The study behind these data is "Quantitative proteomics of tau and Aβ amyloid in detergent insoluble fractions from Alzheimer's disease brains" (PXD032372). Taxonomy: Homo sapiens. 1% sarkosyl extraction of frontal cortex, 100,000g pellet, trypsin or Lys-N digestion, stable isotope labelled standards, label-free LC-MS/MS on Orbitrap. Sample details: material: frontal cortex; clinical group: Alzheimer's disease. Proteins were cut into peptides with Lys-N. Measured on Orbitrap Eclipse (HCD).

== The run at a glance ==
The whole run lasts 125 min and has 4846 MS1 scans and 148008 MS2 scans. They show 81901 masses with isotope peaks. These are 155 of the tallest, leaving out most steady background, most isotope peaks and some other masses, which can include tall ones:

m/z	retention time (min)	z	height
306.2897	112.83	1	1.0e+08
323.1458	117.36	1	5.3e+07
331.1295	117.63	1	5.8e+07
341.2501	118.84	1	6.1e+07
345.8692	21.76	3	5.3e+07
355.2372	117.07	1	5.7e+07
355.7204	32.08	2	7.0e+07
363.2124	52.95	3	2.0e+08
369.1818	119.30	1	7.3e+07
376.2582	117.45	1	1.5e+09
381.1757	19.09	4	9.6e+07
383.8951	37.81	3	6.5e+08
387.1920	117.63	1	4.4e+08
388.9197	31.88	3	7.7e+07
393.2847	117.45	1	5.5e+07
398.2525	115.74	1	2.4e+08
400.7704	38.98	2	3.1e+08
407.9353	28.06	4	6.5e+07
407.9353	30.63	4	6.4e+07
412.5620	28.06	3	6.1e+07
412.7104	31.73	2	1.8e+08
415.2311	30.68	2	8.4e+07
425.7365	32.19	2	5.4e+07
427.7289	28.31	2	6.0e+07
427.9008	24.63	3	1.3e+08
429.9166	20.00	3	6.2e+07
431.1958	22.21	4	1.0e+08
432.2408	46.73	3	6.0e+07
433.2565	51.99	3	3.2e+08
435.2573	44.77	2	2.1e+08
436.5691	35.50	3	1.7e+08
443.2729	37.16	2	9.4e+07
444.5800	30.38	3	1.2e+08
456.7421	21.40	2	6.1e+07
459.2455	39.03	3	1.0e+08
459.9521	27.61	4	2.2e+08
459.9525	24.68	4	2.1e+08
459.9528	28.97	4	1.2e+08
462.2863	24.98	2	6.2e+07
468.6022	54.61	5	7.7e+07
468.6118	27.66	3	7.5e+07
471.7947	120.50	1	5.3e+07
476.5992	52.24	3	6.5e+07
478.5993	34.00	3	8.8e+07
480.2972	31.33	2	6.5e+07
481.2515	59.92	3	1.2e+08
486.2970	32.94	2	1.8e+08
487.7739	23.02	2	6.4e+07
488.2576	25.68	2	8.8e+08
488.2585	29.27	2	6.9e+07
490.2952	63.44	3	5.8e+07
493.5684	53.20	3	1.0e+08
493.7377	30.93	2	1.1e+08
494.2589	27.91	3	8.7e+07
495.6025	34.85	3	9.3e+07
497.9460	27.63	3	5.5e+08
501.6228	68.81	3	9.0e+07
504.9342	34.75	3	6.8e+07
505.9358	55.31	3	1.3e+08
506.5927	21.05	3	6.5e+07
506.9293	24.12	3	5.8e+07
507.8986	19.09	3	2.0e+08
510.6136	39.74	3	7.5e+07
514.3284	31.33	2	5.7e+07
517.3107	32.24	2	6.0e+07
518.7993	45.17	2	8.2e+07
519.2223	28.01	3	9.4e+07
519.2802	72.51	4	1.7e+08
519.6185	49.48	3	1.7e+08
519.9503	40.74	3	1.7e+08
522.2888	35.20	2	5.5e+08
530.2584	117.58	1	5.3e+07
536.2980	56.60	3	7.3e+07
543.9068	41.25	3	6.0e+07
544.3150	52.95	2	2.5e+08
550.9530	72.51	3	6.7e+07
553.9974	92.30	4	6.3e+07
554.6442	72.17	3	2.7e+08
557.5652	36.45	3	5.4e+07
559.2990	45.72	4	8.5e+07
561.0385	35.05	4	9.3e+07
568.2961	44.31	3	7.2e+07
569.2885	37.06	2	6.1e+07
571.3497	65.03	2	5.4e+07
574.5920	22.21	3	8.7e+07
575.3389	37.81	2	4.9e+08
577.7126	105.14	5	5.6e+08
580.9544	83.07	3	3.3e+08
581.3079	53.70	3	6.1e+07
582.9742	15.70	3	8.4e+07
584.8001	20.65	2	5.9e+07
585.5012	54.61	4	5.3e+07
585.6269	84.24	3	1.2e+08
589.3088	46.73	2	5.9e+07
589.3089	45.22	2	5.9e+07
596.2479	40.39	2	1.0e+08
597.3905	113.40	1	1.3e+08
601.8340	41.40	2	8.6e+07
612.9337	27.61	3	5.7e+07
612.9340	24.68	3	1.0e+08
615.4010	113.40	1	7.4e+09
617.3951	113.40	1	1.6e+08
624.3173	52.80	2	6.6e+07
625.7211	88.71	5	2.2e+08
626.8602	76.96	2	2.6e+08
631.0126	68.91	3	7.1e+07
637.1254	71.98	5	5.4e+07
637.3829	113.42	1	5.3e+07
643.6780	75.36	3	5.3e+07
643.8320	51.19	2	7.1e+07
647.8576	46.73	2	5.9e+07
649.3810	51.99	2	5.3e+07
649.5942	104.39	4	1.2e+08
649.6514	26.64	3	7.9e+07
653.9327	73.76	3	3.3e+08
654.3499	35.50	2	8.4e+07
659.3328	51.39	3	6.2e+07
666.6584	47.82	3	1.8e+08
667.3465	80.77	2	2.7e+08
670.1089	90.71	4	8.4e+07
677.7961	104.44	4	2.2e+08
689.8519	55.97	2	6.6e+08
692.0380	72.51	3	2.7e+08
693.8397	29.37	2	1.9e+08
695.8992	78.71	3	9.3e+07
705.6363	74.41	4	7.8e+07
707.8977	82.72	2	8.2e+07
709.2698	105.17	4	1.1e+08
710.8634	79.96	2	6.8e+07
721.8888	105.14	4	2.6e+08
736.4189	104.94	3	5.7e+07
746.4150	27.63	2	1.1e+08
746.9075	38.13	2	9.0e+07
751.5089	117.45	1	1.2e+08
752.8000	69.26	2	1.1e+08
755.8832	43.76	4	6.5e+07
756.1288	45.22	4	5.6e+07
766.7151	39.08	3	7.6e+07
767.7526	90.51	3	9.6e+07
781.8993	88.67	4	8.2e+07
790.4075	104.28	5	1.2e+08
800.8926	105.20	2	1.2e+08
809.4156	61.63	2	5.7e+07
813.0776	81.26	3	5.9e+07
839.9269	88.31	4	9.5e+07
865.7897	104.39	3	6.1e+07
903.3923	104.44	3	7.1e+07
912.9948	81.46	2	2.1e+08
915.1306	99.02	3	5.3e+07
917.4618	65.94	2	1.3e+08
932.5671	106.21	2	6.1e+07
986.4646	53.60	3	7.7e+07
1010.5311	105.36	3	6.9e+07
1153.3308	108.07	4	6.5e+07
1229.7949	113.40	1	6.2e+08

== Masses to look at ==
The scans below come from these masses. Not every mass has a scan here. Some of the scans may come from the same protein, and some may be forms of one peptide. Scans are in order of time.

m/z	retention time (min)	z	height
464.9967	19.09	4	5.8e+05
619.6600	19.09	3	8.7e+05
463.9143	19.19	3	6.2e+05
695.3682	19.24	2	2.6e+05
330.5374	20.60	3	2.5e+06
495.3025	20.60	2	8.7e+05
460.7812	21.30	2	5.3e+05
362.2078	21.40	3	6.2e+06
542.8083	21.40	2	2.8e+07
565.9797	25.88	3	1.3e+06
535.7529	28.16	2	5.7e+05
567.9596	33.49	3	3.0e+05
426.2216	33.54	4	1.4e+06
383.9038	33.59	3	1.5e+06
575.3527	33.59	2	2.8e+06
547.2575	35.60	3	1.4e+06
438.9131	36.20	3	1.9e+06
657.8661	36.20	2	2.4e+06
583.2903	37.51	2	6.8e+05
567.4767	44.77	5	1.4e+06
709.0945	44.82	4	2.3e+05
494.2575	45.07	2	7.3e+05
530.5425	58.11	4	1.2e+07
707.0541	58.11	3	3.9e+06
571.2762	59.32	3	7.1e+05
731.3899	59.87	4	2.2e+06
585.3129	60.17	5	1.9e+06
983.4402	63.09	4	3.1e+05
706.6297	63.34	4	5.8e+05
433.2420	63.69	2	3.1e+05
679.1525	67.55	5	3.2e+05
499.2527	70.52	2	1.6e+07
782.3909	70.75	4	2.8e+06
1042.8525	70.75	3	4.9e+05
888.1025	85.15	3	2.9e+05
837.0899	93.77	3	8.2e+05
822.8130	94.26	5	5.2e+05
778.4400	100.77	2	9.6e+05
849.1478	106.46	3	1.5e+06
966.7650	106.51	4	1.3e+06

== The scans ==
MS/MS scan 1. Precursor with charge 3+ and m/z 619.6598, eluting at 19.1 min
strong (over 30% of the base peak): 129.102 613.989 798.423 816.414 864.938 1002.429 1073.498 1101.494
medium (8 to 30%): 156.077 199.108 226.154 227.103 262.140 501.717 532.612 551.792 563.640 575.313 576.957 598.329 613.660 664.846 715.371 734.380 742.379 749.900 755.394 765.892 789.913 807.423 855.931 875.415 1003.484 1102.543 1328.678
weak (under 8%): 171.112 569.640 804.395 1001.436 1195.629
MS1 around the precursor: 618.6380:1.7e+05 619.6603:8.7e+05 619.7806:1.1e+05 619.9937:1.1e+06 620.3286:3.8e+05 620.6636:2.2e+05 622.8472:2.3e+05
Match: KPTTTPEVKAARGEEKD
Match probability: 99%
Source protein: Microtubule-associated protein 1B (MAP1B, P46821)
Assignments:
171.112: int PT-28
199.108: int PT
226.154: b(2)
227.103: int PE
262.140: y(2)
551.792: y(10)(2+)
613.660: prec-18(3+)
613.989: prec-17(3+)
664.846: y(12)(2+)
715.371: y(13)(2+)
755.394: b(7)
765.892: y(14)(2+)
789.913: b(15)-17(2+)
798.423: b(15)(2+)
804.395: y(7)
807.423: y(15)-18(2+)
816.414: y(15)(2+)
855.931: y(16)-18(2+)
864.938: y(16)(2+)
875.415: y(8)
1328.678: y(12)

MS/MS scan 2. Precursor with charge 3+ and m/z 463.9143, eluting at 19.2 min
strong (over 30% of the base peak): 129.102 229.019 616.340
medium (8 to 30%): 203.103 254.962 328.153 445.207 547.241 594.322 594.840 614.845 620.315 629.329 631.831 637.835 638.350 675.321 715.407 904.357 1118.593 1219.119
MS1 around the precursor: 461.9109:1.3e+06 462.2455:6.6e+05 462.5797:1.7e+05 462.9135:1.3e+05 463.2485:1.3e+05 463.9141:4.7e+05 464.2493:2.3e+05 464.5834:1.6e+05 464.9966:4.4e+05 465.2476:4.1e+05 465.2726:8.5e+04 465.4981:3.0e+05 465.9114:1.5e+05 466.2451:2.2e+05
Match: KESSDKVSRVASP
Match probability: 90%
Source protein: Microtubule-associated protein 1B (MAP1B, P46821)
Assignments:
203.103: y(2)
328.153: b(3)-17
547.241: b(5)
594.322: b(11)(2+)
616.340: y(6)
629.329: b(12)-17(2+)
637.835: b(12)(2+)
675.321: b(6)
715.407: y(7)

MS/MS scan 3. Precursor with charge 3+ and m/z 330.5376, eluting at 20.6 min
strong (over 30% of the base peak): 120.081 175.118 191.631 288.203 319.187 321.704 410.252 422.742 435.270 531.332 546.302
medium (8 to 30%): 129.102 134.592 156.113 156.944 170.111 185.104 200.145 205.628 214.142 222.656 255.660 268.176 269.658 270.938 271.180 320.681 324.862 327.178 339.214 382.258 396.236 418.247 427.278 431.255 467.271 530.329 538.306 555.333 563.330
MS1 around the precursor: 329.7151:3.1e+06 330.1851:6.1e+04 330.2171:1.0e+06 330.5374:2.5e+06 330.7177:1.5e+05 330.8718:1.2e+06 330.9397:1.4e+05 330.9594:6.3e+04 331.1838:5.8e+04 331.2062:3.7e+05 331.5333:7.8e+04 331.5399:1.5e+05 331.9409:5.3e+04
Match: KRAAQFLR
Match probability: 99%
Source protein: Cytoplasmic FMR1-interacting protein 2 (CYFIP2, Q96F07) (or a close relative)
Assignments:
120.081: Imm-F
134.592: b(2)-17(2+)
170.111: b(3)-17(2+)
175.118: y(1)
205.628: b(4)-17(2+)
214.142: b(4)(2+)
268.176: b(2)-17
269.658: b(5)-17(2+)
271.180: y(2)-17
288.203: y(2)
324.862: prec-17(3+)
339.214: b(3)-17
410.252: b(4)-17
418.247: y(3)-17
422.742: y(7)-17(2+)
427.278: b(4)
431.255: y(7)(2+)
435.270: y(3)
538.306: b(5)-17
546.302: y(4)-17
555.333: b(5)
563.330: y(4)

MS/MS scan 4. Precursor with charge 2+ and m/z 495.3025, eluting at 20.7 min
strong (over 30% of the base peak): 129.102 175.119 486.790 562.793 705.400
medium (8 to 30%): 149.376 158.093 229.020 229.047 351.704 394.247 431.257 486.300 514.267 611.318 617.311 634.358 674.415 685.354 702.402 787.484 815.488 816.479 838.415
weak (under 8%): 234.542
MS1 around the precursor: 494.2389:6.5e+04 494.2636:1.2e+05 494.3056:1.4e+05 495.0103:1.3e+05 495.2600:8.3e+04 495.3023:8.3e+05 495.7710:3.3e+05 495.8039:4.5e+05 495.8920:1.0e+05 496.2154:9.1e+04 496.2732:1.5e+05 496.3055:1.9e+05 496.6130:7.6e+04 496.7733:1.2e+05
Match: KRAAQFLR
Match probability: 99%
Source protein: Cytoplasmic FMR1-interacting protein 2 (CYFIP2, Q96F07) (or a close relative)
Assignments:
158.093: y(1)-17
175.119: y(1)
351.704: b(6)(2+)
431.257: y(7)(2+)
486.300: prec-18(2+)
486.790: prec-17(2+)
634.358: y(5)
702.402: b(6)
705.400: y(6)
815.488: b(7)

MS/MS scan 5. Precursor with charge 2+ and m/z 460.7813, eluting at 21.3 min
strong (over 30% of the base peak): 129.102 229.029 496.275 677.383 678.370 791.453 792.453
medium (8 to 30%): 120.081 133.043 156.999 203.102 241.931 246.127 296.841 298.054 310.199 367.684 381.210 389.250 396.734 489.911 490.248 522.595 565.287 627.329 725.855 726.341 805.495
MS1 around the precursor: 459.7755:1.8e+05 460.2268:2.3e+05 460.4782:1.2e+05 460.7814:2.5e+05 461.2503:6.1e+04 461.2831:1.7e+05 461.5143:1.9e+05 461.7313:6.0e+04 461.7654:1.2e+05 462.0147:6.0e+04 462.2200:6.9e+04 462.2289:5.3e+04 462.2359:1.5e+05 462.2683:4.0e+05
Match: KPAKPPVSP
Match probability: 90%
Source protein: Caskin-1 (CASKIN1, Q8WXD9)
Assignments:
203.102: y(2)
310.199: b(6)(2+)
381.210: y(4)-18
396.734: y(8)(2+)
496.275: y(5)
792.453: y(8)
805.495: b(8)

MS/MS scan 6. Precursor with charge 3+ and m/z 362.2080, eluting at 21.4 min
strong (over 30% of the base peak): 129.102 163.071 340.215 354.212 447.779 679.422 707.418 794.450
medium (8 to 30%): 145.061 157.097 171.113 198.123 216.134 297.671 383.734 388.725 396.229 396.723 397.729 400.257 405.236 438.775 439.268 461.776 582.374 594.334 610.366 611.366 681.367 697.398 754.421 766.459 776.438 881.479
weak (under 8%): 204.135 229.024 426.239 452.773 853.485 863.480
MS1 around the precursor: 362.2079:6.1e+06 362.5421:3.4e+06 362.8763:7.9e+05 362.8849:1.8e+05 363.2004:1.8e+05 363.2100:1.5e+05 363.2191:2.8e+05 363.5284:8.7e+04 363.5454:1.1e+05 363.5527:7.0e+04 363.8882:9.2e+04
Match: KSPPVRGSLSG
Match probability: 90%
Source protein: Versican core protein (VCAN, P13611)
Assignments:
145.061: y(2)-18
157.097: b(3)(2+)
163.071: y(2)
198.123: b(2)-18
216.134: b(2)
396.229: b(8)-18(2+)
396.723: b(8)-17(2+)
405.236: b(8)(2+)
426.239: y(9)-18(2+)
452.773: b(9)-18(2+)
461.776: b(9)(2+)
594.334: int PPVRGS
610.366: int PVRGSL
754.421: y(8)-18

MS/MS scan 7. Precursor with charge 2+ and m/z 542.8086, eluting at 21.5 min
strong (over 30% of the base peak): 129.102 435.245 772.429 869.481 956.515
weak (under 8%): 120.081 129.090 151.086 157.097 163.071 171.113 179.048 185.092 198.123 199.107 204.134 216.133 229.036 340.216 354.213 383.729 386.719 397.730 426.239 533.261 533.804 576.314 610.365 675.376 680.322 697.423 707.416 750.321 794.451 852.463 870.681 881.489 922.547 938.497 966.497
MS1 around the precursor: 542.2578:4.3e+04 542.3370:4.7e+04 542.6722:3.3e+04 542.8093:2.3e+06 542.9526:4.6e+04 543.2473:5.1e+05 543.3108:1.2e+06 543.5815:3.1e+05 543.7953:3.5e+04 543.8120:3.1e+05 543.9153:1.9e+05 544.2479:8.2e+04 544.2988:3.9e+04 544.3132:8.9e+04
Match: KSPPVRGSLSG
Match probability: 99%
Source protein: Versican core protein (VCAN, P13611)
Assignments:
157.097: int SP-28
163.071: y(2)
185.092: int SP
198.123: b(2)-18
199.107: b(2)-17
216.133: b(2)
386.719: y(8)(2+)
426.239: y(9)-18(2+)
435.245: y(9)(2+)
533.804: prec-18(2+)
576.314: y(6)
610.365: int PVRGSL
675.376: y(7)
772.429: y(8)
852.463: y(9)-17
869.481: y(9)
922.547: b(9)
938.497: y(10)-18
956.515: y(10)

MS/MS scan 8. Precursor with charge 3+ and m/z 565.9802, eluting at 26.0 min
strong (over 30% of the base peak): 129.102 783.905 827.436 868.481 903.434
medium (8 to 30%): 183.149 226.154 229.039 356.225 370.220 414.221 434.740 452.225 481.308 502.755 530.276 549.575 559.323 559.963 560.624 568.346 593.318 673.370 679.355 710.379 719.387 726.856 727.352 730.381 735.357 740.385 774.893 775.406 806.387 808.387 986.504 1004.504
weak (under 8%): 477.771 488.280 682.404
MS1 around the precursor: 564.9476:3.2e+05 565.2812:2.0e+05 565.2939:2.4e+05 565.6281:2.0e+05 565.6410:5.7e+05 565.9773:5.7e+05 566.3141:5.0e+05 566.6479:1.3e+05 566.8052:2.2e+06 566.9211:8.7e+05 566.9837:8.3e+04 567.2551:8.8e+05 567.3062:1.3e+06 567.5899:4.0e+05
Match: KPLAASPKPAGLKESSD
Match probability: 90%
Source protein: Microtubule-associated protein 1B (MAP1B, P46821)
Assignments:
226.154: b(2)
452.225: y(9)(2+)
481.308: b(5)
568.346: b(6)
679.355: y(14)(2+)
735.357: y(7)
775.406: y(16)-18(2+)
806.387: y(8)
903.434: y(9)
Likely co-fragmented peptide: KFARHVEPGNAAIRE [z=3] - y(4) 488.280, y(5) 559.323, y(7) 730.381, y(8) 827.436, b(7) 868.481

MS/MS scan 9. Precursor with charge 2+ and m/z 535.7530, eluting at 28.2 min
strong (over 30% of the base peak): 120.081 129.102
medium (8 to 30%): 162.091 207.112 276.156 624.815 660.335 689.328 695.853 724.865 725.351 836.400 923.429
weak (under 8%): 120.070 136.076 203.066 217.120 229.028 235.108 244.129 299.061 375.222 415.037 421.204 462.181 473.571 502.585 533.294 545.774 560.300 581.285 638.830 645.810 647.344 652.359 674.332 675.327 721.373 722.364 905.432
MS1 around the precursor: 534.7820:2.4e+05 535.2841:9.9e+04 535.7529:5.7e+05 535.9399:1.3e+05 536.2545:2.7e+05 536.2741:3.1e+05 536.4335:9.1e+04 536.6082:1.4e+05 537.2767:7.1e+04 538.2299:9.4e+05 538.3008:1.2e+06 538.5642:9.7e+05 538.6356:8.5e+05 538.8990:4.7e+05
Match: FSDSTSAVKE
Match probability: 99%
Source protein: Microtubule-associated protein 1B (MAP1B, P46821)
Assignments:
120.081: Imm-F
203.066: int SD
207.112: a(2)
235.108: b(2)
276.156: y(2)
375.222: y(3)
533.294: y(5)
721.373: y(7)
836.400: y(8)
905.432: b(9)-18

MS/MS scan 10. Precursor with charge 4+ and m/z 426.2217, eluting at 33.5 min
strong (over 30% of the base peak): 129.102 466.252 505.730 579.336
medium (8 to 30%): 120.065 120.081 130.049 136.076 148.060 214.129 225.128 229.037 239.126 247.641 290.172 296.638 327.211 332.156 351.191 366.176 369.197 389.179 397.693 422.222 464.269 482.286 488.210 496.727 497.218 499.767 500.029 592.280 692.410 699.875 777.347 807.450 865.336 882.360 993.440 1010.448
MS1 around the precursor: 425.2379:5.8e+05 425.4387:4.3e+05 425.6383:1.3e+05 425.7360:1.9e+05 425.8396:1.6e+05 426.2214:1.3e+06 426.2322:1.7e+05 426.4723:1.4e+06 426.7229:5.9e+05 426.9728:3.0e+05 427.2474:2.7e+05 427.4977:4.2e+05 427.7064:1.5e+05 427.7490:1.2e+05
Match: KDLHDANTDLIGRHP
Match probability: 90%
Source protein: Monocarboxylate transporter 1 (SLC16A1, P53985)
Assignments:
214.129: int GR
239.126: b(4)-17(2+)
247.641: b(4)(2+)
290.172: y(5)(2+)
296.638: b(5)-17(2+)
332.156: b(6)-17(2+)
351.191: int GRH
366.176: int DLH
389.179: b(7)-17(2+)
397.693: b(7)(2+)
464.269: int IGRH
466.252: y(4)
496.727: b(9)-18(2+)
497.218: b(9)-17(2+)
505.730: b(9)(2+)
579.336: y(5)
777.347: b(7)-17
807.450: y(7)
1010.448: b(9)

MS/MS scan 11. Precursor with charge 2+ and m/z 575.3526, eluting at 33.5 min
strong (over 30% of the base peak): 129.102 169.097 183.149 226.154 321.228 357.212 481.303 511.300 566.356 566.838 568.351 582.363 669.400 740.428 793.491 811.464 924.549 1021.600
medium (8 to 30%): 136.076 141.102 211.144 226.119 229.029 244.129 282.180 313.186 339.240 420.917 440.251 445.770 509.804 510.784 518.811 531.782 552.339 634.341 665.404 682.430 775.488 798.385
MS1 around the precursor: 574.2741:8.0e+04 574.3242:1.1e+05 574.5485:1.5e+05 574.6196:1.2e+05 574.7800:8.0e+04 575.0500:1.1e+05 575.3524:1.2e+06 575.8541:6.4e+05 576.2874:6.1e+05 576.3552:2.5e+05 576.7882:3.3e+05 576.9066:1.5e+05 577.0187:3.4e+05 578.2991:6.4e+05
Against scan 8, this peptide measures about 546.23 Da lighter. Recurring here: scan 8's b(2) and b(6). Shifted by that mass: scan 8's y(9) to 357.212 (y(4) here).
Match: KPLAASPKPAGL
Match probability: 99%
Source protein: Microtubule-associated protein 1B (MAP1B, P46821)
Assignments:
141.102: int PA-28
169.097: int PA
183.149: int PL-28
211.144: int PL
226.119: int PAG
226.154: b(2)
282.180: int PLA
313.186: int SPK
321.228: b(3)-18
339.240: b(3)
357.212: y(4)
440.251: int PLAAS
445.770: b(9)(2+)
481.303: b(10)(2+)
509.804: b(11)(2+)
511.300: y(11)(2+)
566.356: prec-18(2+)
566.838: prec-17(2+)
568.351: b(6)
582.363: y(6)
665.404: b(7)
669.400: y(7)
740.428: y(8)
775.488: b(8)-18
793.491: b(8)
811.464: y(9)
924.549: y(10)
1021.600: y(11)

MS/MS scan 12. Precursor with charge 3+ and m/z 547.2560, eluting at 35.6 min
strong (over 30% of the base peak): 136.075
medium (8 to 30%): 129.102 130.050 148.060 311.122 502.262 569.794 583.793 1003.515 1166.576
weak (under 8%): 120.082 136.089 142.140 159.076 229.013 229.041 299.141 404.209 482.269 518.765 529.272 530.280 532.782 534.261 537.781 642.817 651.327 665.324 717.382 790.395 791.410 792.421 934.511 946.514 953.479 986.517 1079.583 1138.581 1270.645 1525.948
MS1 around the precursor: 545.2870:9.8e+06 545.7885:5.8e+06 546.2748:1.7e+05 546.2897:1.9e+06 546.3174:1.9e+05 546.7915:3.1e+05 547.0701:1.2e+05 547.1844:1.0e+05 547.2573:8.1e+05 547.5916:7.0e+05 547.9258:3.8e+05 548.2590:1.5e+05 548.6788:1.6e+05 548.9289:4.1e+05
Match: KTTRTSDVGGYYYE
Match probability: 90%
Source protein: Microtubule-associated protein 1B (MAP1B, P46821)
Assignments:
130.050: y(1)-18
136.075: Imm-Y
148.060: y(1)
311.122: y(2)
502.262: b(10)(2+)
583.793: b(11)(2+)
665.324: b(12)(2+)
790.395: b(7)
1003.515: b(10)
1138.581: a(11)
1166.576: b(11)

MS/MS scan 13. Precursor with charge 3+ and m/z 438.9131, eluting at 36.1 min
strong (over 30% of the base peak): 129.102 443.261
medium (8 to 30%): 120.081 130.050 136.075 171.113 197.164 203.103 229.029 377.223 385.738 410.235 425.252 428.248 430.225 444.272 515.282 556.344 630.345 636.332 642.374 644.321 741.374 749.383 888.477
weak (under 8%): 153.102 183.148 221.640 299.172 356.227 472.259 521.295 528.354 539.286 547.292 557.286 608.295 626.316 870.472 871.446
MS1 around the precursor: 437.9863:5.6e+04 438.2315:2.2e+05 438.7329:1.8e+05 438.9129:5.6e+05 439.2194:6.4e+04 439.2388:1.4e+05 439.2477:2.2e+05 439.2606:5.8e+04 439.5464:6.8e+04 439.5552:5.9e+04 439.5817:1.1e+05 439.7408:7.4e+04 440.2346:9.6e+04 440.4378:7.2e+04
Match: KVQSLEGEKLSP
Match probability: 99%
Source protein: Microtubule-associated protein 1B (MAP1B, P46821)
Assignments:
203.103: y(2)
356.227: b(3)
425.252: b(4)-18
428.248: int VQSL
443.261: b(4)
556.344: b(5)
630.345: y(6)
741.374: y(7)-18
871.446: b(8)

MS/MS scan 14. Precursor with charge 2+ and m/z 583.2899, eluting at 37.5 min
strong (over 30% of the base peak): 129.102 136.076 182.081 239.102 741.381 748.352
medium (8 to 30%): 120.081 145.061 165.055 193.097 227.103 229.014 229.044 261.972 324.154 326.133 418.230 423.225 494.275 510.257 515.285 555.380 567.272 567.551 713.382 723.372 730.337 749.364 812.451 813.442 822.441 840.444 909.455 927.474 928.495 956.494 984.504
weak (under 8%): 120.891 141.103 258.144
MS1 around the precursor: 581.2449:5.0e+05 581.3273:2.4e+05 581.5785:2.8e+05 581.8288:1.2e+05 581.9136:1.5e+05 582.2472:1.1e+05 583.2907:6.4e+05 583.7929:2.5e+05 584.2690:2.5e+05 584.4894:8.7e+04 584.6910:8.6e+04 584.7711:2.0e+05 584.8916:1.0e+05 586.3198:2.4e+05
Match: KTTSPPEVSGY
Match probability: 99%
Source protein: Microtubule-associated protein 1B (MAP1B, P46821)
Assignments:
136.076: Imm-Y
145.061: int SG
182.081: y(1)
227.103: int PE
239.102: y(2)
258.144: b(5)(2+)
324.154: int PPE
326.133: y(3)
418.230: b(4)
423.225: int PPEV
510.257: int PPEVS
515.285: b(5)
567.272: int PPEVSG
713.382: a(7)
723.372: b(7)-18
730.337: y(7)-18
741.381: b(7)
748.352: y(7)
812.451: a(8)
822.441: b(8)-18
840.444: b(8)
909.455: b(9)-18
927.474: b(9)
984.504: b(10)

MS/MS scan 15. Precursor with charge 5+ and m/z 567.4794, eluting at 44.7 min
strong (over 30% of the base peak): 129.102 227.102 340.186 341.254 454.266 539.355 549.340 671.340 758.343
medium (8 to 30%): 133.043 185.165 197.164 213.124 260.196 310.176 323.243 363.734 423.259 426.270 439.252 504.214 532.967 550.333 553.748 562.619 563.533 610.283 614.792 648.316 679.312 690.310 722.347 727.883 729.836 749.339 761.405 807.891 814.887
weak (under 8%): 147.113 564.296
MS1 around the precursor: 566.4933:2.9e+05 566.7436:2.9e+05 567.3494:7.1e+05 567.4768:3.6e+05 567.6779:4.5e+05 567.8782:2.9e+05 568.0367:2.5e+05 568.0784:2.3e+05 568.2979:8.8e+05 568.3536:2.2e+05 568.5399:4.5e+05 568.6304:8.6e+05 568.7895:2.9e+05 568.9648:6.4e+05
Match: KKSPSEARQDVDLC(+57.02)LVSSC(+57.02)EYKHP
Match probability: 90%
Source protein: Microtubule-associated protein 1B (MAP1B, P46821)
Assignments:
129.102: b(2)(2+)
133.043: Imm-C(cam)
504.214: y(8)(2+)
553.748: y(9)(2+)
564.296: b(10)(2+)
610.283: y(10)(2+)
671.340: b(12)(2+)
690.310: y(11)(2+)
727.883: b(13)(2+)
807.891: b(14)(2+)

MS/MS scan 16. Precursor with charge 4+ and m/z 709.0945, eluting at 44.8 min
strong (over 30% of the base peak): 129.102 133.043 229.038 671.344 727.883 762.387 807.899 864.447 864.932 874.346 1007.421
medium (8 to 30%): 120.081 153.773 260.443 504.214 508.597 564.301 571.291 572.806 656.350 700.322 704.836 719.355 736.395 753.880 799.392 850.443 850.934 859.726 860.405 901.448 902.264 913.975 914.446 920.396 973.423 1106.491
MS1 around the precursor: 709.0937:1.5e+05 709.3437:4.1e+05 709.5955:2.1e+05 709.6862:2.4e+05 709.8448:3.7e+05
The same neutral mass as scan 15, at another charge and at about the same time. Shared peaks include scan 15's b(2)(2+), b(10)(2+), b(12)(2+), b(13)(2+), b(14)(2+) and y(8)(2+).
Match: KKSPSEARQDVDLC(+57.02)LVSSC(+57.02)EYKHP
Match probability: 90%
Source protein: Microtubule-associated protein 1B (MAP1B, P46821)
Assignments:
129.102: b(2)(2+)
133.043: Imm-C(cam)
504.214: y(8)(2+)
564.301: b(10)(2+)
671.344: b(12)(2+)
704.836: prec-17(4+)
727.883: b(13)(2+)
799.392: b(14)-17(2+)
807.899: b(14)(2+)
859.726: y(22)(3+)
864.447: b(15)(2+)
913.975: b(16)(2+)
920.396: y(7)
1007.421: y(8)
1106.491: y(9)

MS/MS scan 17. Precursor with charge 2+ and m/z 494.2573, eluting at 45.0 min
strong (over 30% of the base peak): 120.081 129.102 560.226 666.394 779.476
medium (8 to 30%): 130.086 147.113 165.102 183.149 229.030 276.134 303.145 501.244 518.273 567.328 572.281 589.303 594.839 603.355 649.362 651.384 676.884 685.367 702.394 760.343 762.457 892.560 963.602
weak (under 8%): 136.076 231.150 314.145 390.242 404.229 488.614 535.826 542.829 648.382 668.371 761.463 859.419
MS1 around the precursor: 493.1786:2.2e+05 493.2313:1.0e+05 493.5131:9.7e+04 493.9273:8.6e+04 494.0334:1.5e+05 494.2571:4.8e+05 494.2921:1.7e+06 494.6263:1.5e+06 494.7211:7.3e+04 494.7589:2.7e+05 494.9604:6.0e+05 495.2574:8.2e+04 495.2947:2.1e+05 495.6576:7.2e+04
Match: KVSLPC(+57.02)HF
Match probability: 85%
Source protein: Versican core protein (VCAN, P13611)
Assignments:
120.081: Imm-F
303.145: y(2)
560.226: y(4)
685.367: b(6)
760.343: y(6)
859.419: y(7)

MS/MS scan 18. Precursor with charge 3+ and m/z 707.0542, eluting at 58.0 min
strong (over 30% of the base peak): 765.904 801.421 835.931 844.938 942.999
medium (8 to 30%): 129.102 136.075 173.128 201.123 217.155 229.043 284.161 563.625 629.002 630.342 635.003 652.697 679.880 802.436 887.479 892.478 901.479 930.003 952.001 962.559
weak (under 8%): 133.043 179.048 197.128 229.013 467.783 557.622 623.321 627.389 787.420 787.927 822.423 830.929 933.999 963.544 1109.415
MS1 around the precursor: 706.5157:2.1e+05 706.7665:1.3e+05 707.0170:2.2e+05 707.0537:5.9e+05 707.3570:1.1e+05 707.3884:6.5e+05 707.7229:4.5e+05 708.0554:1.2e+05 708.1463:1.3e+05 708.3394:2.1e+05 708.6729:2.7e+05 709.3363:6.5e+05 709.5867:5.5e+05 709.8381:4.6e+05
Match: KGRVSVPTHPEAVGDASLTVV
Match probability: 90%
Source protein: Versican core protein (VCAN, P13611)
Assignments:
173.128: int SL-28
197.128: int VP
201.123: int SL
217.155: y(2)
284.161: int SVP
627.389: b(6)
630.342: b(12)(2+)
679.880: b(13)(2+)
765.904: b(15)(2+)
787.420: y(16)-18(2+)
787.927: y(16)-18(2+) isotope
801.421: b(16)(2+)
830.929: y(17)-18(2+)
835.931: b(17)-18(2+)
844.938: b(17)(2+)
892.478: b(18)-18(2+)
901.479: b(18)(2+)
942.999: b(19)-18(2+)
952.001: b(19)(2+)
962.559: b(9)

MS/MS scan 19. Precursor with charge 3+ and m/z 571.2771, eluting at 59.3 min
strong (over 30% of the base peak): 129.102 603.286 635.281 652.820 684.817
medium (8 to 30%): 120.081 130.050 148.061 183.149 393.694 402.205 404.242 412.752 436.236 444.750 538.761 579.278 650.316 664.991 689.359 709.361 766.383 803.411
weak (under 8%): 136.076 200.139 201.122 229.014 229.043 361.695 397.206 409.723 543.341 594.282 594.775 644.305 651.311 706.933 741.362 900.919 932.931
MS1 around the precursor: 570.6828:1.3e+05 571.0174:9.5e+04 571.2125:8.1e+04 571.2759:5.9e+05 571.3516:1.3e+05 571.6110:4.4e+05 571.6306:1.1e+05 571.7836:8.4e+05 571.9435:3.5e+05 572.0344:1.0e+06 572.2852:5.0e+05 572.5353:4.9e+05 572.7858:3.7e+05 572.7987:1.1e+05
Match: KSTDFAPIKEDFGQE
Match probability: 60%
Source protein: Microtubule-associated protein 1B (MAP1B, P46821), if the peptide is right
Assignments:
120.081: Imm-F
130.050: y(1)-18
148.061: y(1)
579.278: b(5)
650.316: b(6)

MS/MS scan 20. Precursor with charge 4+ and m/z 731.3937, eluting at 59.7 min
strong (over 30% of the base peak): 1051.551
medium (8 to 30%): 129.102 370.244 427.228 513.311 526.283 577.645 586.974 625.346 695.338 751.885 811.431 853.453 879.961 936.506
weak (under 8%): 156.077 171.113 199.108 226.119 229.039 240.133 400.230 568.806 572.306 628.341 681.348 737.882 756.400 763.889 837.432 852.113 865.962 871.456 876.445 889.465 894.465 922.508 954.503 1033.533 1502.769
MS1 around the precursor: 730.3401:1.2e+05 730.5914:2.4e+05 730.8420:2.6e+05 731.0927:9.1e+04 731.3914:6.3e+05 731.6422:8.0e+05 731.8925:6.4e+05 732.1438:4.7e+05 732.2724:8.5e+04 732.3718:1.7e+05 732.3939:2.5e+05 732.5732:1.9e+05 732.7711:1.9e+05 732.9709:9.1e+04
Match: KQLPSAGPDKNLVTGDHIPTPQDLPQR
Match probability: 99%
Source protein: Alpha-endosulfine (ENSA, O43768)
Assignments:
171.113: int PT-28
199.108: int PT
226.119: int PQ
240.133: b(2)-17
370.244: b(3)
400.230: y(3)
427.228: y(7)(2+)
513.311: y(4)
526.283: y(9)(2+)
568.806: b(11)(2+)
586.974: b(17)(3+)
625.346: b(12)(2+)
628.341: y(5)
756.400: y(6)
811.431: b(16)(2+)
837.432: y(15)(2+)
853.453: y(7)
871.456: b(17)-17(2+)
879.961: b(17)(2+)
889.465: y(25)(3+)
894.465: b(9)
936.506: b(18)(2+)
954.503: y(8)
1033.533: y(9)-18
1051.551: y(9)

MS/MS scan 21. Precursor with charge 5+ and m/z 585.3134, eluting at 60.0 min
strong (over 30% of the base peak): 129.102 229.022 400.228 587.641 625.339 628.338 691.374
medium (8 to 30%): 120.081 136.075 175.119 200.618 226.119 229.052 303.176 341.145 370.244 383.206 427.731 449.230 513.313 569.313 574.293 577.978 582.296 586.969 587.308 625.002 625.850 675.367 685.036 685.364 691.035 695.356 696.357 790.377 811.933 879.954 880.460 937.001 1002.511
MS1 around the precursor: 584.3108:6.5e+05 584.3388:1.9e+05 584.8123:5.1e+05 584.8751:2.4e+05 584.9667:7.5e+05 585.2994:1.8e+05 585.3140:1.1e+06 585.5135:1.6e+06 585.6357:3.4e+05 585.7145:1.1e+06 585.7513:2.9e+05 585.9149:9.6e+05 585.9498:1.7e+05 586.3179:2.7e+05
The same neutral mass as scan 20, at another charge and at about the same time. The peaks in common include scan 20's b(3), b(12)(2+), b(17)(2+), b(17)(3+), y(3), y(4) and y(5).
Match: KQLPSAGPDKNLVTGDHIPTPQDLPQR
Match probability: 90%
Source protein: Alpha-endosulfine (ENSA, O43768)
Assignments:
120.081: b(2)-18(2+)
175.119: y(1)
200.618: y(3)(2+)
226.119: int AGP
303.176: y(2)
341.145: int PQD
370.244: b(3)
383.206: y(3)-17
400.228: y(3)
513.313: y(4)
586.969: b(17)(3+)
625.339: b(12)(2+)
628.338: y(5)
879.954: b(17)(2+)
880.460: b(17)(2+) isotope

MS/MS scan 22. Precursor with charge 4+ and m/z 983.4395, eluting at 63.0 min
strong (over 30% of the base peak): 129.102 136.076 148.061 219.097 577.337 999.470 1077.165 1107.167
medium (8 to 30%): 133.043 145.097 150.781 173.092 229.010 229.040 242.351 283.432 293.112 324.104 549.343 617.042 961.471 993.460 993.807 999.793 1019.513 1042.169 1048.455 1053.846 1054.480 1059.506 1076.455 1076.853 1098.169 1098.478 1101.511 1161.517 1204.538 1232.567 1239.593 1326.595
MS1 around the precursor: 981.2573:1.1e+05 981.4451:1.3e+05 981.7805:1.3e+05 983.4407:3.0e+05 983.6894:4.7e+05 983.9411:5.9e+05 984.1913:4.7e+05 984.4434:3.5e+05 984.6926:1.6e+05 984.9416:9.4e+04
Match: KITSFPESEGYSYETSTKTTRTPDTSTYC(+57.02)YETAE
Match probability: 90%
Source protein: Microtubule-associated protein 1B (MAP1B, P46821)
Assignments:
133.043: Imm-C(cam)
136.076: Imm-Y
145.097: int TA-28
148.061: y(1)
173.092: int TA
219.097: y(2)
293.112: int YE
324.104: int YC(+57.02)
549.343: a(5)
577.337: b(5)
999.470: b(27)(3+)
1019.513: b(9)
1053.846: b(28)(3+)
1054.480: y(18)-17(2+)
1059.506: b(10)-17
1107.167: b(29)(3+)
1161.517: b(30)(3+)
1204.538: b(31)(3+)
1239.593: b(11)

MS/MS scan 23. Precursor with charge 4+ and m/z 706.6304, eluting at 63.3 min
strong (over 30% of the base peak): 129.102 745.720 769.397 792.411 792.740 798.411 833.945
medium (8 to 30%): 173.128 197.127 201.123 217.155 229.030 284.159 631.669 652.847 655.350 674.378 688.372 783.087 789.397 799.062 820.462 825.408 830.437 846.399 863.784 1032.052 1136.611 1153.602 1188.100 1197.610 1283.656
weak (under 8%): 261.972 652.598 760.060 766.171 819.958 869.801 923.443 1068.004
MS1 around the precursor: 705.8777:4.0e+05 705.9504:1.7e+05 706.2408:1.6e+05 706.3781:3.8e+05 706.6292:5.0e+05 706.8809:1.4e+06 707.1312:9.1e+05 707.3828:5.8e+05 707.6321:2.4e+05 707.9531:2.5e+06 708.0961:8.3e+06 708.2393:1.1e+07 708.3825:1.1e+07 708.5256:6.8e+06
Compared with scan 18, this peptide measures about 704.35 Da heavier. The peaks in common include scan 18's y(2). Shifted by that mass, divided by the ion's charge: that scan's b(13)(2+) to 1032.052 (b(19)(2+) here), b(16)(2+) to 1153.602 (b(22)(2+) here).
Match: KIGQDYKGRVSVPTHPEAVGDASLTVV
Match probability: 90%
Source protein: Versican core protein (VCAN, P13611)
Assignments:
217.155: y(2)
284.159: int SVP
631.669: b(17)(3+)
655.350: b(18)(3+)
688.372: b(19)(3+)
745.720: b(21)(3+)
769.397: b(22)(3+)
798.411: b(23)(3+)
833.945: b(15)(2+)
869.801: b(25)(3+)
1032.052: b(19)(2+)
1153.602: b(22)(2+)
1188.100: b(23)-18(2+)

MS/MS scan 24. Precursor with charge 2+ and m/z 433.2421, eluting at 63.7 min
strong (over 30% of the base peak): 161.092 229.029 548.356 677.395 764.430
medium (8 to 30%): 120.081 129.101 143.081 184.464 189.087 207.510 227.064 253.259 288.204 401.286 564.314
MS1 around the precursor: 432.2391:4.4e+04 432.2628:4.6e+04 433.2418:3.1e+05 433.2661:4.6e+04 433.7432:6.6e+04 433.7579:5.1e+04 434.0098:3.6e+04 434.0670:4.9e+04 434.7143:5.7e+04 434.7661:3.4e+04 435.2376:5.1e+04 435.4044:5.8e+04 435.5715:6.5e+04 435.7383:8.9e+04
Match: TSEFLRI
Match probability: 90%
Could also be: TSEFLLR - 5%
The evidence is split between these peptides.
Source protein: Versican core protein (VCAN, P13611)
Assignments (top candidate):
120.081: Imm-F
161.092: a(2)
189.087: b(2)
288.204: y(2)
401.286: y(3)
548.356: y(4)
677.395: y(5)
764.430: y(6)

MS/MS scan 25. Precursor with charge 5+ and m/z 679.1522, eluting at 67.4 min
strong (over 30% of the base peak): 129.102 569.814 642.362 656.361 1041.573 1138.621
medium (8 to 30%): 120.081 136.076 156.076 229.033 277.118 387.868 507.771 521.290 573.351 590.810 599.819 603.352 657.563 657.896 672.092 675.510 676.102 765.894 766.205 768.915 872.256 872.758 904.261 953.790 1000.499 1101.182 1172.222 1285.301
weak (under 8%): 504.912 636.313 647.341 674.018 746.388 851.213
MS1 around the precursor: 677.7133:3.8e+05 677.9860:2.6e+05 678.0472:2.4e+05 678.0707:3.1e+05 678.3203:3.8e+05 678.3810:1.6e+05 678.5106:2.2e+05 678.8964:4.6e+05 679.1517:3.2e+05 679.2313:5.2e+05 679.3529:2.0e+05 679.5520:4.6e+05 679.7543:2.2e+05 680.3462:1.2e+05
Match: KRAGSRAGTEPSLPQGSSSSGPSAPPEEIWVLR
Match probability: 60%
Source protein: Caskin-1 (CASKIN1, Q8WXD9), if the peptide is right
Assignments:
507.771: b(10)(2+)
521.290: y(8)(2+)
569.814: y(9)(2+)
573.351: y(4)
590.810: b(12)-18(2+)
599.819: b(12)(2+)
656.361: b(13)(2+)
768.915: b(15)(2+)
1041.573: y(8)
1138.621: y(9)

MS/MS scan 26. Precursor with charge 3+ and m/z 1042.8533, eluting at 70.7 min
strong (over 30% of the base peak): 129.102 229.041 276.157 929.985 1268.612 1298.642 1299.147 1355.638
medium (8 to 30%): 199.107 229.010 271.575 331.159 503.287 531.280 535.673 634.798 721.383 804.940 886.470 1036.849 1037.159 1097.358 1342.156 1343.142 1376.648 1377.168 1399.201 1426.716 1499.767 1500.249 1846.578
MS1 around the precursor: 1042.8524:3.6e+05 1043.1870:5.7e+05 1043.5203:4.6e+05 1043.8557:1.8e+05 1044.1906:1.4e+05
Match: KSDISPLTPRESSPLYSPTFSDSTSAVKE
Match probability: 90%
Source protein: Microtubule-associated protein 1B (MAP1B, P46821)
Assignments:
199.107: b(2)-17
276.157: y(2)
331.159: b(3)
503.287: a(5)
531.280: b(5)
634.798: y(12)(2+)
721.383: y(7)
804.940: b(15)(2+)
886.470: b(16)(2+)
929.985: b(17)(2+)
1036.849: prec-18(3+)
1037.159: prec-17(3+)
1268.612: y(12)
1298.642: y(24)(2+)
1299.147: y(24)(2+) isotope
1342.156: y(25)(2+)
1355.638: y(13)
1376.648: b(26)(2+)

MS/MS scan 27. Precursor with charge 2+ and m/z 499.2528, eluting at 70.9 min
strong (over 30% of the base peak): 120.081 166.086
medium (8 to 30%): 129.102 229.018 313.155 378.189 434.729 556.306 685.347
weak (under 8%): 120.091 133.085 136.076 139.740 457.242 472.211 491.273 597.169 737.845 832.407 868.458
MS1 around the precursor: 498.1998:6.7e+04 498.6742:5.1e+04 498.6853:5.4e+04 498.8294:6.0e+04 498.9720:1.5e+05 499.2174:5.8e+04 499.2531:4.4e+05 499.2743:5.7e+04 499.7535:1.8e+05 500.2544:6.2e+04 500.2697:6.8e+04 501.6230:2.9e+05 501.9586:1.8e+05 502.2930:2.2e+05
Match: KNVDVEFF
Match probability: 98%
Source protein: Microtubule-associated protein 1B (MAP1B, P46821)
Assignments:
120.081: Imm-F
166.086: y(1)
313.155: y(2)
457.242: b(4)
556.306: b(5)
685.347: b(6)
832.407: b(7)

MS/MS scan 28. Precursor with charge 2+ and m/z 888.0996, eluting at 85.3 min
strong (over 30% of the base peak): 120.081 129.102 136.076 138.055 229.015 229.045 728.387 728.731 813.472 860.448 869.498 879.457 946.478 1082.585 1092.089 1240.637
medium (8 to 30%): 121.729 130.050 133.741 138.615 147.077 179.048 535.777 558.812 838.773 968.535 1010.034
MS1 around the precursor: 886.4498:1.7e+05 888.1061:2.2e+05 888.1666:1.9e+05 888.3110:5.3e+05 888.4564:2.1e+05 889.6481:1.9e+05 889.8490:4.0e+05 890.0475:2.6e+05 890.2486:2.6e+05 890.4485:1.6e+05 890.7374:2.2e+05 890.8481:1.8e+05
Match: none found

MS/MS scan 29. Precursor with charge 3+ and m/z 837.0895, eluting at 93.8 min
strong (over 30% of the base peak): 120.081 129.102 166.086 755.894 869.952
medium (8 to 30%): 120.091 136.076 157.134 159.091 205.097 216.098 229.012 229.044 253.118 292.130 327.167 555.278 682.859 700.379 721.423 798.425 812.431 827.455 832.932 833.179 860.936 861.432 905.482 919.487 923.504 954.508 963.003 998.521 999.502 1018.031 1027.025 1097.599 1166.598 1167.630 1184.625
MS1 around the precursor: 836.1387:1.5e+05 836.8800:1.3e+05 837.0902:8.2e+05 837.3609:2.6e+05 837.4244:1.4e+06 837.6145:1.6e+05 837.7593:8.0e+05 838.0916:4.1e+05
Match: ALDERKLGDVSPTQIDVSQFGSF
Match probability: 99%
Source protein: Microtubule-associated protein 1B (MAP1B, P46821)
Assignments:
120.081: Imm-F
157.134: a(2)
166.086: y(1)
205.097: int FG
216.098: int SQ
253.118: y(2)
292.130: y(3)-18
327.167: int PTQ
555.278: int PTQID
682.859: b(13)-18(2+)
755.894: b(14)(2+)
812.431: b(15)(2+)
860.936: b(16)-18(2+)
861.432: b(16)-17(2+)
869.952: b(16)(2+)
919.487: b(17)(2+)
963.003: b(18)(2+)
998.521: b(9)
1018.031: b(19)-18(2+)
1027.025: b(19)(2+)
1097.599: b(10)
1184.625: b(11)

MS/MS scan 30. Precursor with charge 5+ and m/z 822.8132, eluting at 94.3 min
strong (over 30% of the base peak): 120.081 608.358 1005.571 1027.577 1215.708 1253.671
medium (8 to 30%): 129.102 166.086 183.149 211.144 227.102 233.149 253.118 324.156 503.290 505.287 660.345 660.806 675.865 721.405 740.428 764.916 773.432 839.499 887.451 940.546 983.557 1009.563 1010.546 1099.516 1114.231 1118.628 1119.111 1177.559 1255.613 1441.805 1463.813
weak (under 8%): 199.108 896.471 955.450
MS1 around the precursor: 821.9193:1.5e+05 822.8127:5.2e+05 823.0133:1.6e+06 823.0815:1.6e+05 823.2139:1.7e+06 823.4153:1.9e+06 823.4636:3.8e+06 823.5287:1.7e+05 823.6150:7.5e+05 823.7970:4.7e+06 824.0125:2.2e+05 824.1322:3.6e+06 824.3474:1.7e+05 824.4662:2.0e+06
Match: KKTDDVEAMSSQPALALDERKLGDVSPTQIDVSQFGSF
Match probability: 60%
Source protein: Microtubule-associated protein 1B (MAP1B, P46821), if the peptide is right
Assignments:
120.081: Imm-F
129.102: b(2)(2+)
166.086: y(1)
253.118: y(2)
660.806: b(12)(2+)
887.451: b(8)
Likely co-fragmented peptide: KIAAAGLDVTSPEPLPTNHPLLTL [z=3] - y(2) 233.149, b(8) 740.428, b(9) 839.499, b(10) 940.546, y(9) 1005.571, b(11) 1027.577, y(11) 1215.708, b(13) 1253.671, y(13) 1441.805, b(15) 1463.813

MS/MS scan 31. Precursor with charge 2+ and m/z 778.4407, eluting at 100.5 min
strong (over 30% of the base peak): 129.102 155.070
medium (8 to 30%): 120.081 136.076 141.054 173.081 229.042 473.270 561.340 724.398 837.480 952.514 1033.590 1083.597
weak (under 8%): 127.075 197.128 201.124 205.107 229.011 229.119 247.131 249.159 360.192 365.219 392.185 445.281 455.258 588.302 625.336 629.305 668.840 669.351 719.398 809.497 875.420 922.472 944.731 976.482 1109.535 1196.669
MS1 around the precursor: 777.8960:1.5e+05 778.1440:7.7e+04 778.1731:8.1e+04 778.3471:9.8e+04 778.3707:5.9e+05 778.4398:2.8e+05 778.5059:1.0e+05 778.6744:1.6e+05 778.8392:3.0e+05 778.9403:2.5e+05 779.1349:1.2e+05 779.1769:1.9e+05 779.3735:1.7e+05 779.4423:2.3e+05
Match: KSSAVPPGLPVYLDL
Match probability: 90%
Source protein: Microtubule-associated protein 1B (MAP1B, P46821)
Assignments:
136.076: Imm-Y
229.119: y(2)-18
247.131: y(2)
360.192: int PVY
365.219: int AVPP
455.258: b(5)-18
473.270: b(5)
561.340: int PPGLPV
588.302: int PVYLD
719.398: y(6)
724.398: b(8)
837.480: b(9)
1033.590: b(11)
1083.597: y(10)
1196.669: b(12)

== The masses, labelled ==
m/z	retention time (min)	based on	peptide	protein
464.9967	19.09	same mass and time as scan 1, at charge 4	KPTTTPEVKAARGEEKD	MAP1B
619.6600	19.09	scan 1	KPTTTPEVKAARGEEKD	MAP1B
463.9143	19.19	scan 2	KESSDKVSRVASP	MAP1B
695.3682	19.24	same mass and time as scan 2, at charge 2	KESSDKVSRVASP	MAP1B
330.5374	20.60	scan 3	KRAAQFLR	CYFIP2 (or a close relative)
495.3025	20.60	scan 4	KRAAQFLR	CYFIP2 (or a close relative)
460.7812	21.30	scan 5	KPAKPPVSP	CASKIN1
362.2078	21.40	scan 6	KSPPVRGSLSG	VCAN
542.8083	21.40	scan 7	KSPPVRGSLSG	VCAN
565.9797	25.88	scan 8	KPLAASPKPAGLKESSD	MAP1B
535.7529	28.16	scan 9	FSDSTSAVKE	MAP1B
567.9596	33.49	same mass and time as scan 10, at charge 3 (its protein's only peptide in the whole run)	KDLHDANTDLIGRHP	SLC16A1 (rests on one peptide)
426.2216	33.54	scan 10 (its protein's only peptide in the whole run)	KDLHDANTDLIGRHP	SLC16A1 (rests on one peptide)
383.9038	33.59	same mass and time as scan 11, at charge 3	KPLAASPKPAGL	MAP1B
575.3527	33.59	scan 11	KPLAASPKPAGL	MAP1B
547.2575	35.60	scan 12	KTTRTSDVGGYYYE	MAP1B
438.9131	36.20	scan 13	KVQSLEGEKLSP	MAP1B
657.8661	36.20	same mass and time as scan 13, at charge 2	KVQSLEGEKLSP	MAP1B
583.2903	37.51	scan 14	KTTSPPEVSGY	MAP1B
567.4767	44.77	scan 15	KKSPSEARQDVDLC(+57.02)LVSSC(+57.02)EYKHP	MAP1B
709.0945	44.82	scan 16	KKSPSEARQDVDLC(+57.02)LVSSC(+57.02)EYKHP	MAP1B
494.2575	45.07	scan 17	KVSLPC(+57.02)HF	VCAN
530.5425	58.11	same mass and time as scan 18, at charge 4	KGRVSVPTHPEAVGDASLTVV	VCAN
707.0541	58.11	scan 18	KGRVSVPTHPEAVGDASLTVV	VCAN
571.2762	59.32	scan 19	KSTDFAPIKEDFGQE (uncertain)	MAP1B, if the peptide is right
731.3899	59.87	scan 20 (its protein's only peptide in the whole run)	KQLPSAGPDKNLVTGDHIPTPQDLPQR	ENSA (rests on one peptide)
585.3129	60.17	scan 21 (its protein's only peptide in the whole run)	KQLPSAGPDKNLVTGDHIPTPQDLPQR	ENSA (rests on one peptide)
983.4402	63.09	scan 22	KITSFPESEGYSYETSTKTTRTPDTSTYC(+57.02)YETAE	MAP1B
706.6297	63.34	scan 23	KIGQDYKGRVSVPTHPEAVGDASLTVV	VCAN
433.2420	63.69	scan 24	TSEFLRI	VCAN
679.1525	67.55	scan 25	KRAGSRAGTEPSLPQGSSSSGPSAPPEEIWVLR (uncertain)	CASKIN1, if the peptide is right
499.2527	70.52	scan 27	KNVDVEFF	MAP1B
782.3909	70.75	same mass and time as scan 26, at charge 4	KSDISPLTPRESSPLYSPTFSDSTSAVKE	MAP1B
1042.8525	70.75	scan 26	KSDISPLTPRESSPLYSPTFSDSTSAVKE	MAP1B
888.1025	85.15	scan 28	no label	-
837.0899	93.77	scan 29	ALDERKLGDVSPTQIDVSQFGSF	MAP1B
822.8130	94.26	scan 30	KKTDDVEAMSSQPALALDERKLGDVSPTQIDVSQFGSF (uncertain)	MAP1B, if the peptide is right
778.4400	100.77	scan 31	KSSAVPPGLPVYLDL	MAP1B
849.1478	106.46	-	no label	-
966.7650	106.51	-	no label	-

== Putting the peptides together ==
- Scans 1, 2, 8, 9, 11, 12, 13, 14, 15, 16, 22, 26, 27, 29 and 31: 14 peptides of Microtubule-associated protein 1B (MAP1B, P46821). These scans cover residues 1491-1513, 1769-1809, 1894-1907, 1962-1972, 2013-2046, 2070-2093, 2266-2290, 2301-2317, 2346-2360 and 2370-2377 of its 2468 residues. Scans 19 and 30 may belong here too.
- Scans 6, 7, 17, 18, 23 and 24: 5 peptides of Versican core protein (VCAN, P13611). These scans cover residues 28-46, 58-64 and 92-118 of its 3396 residues.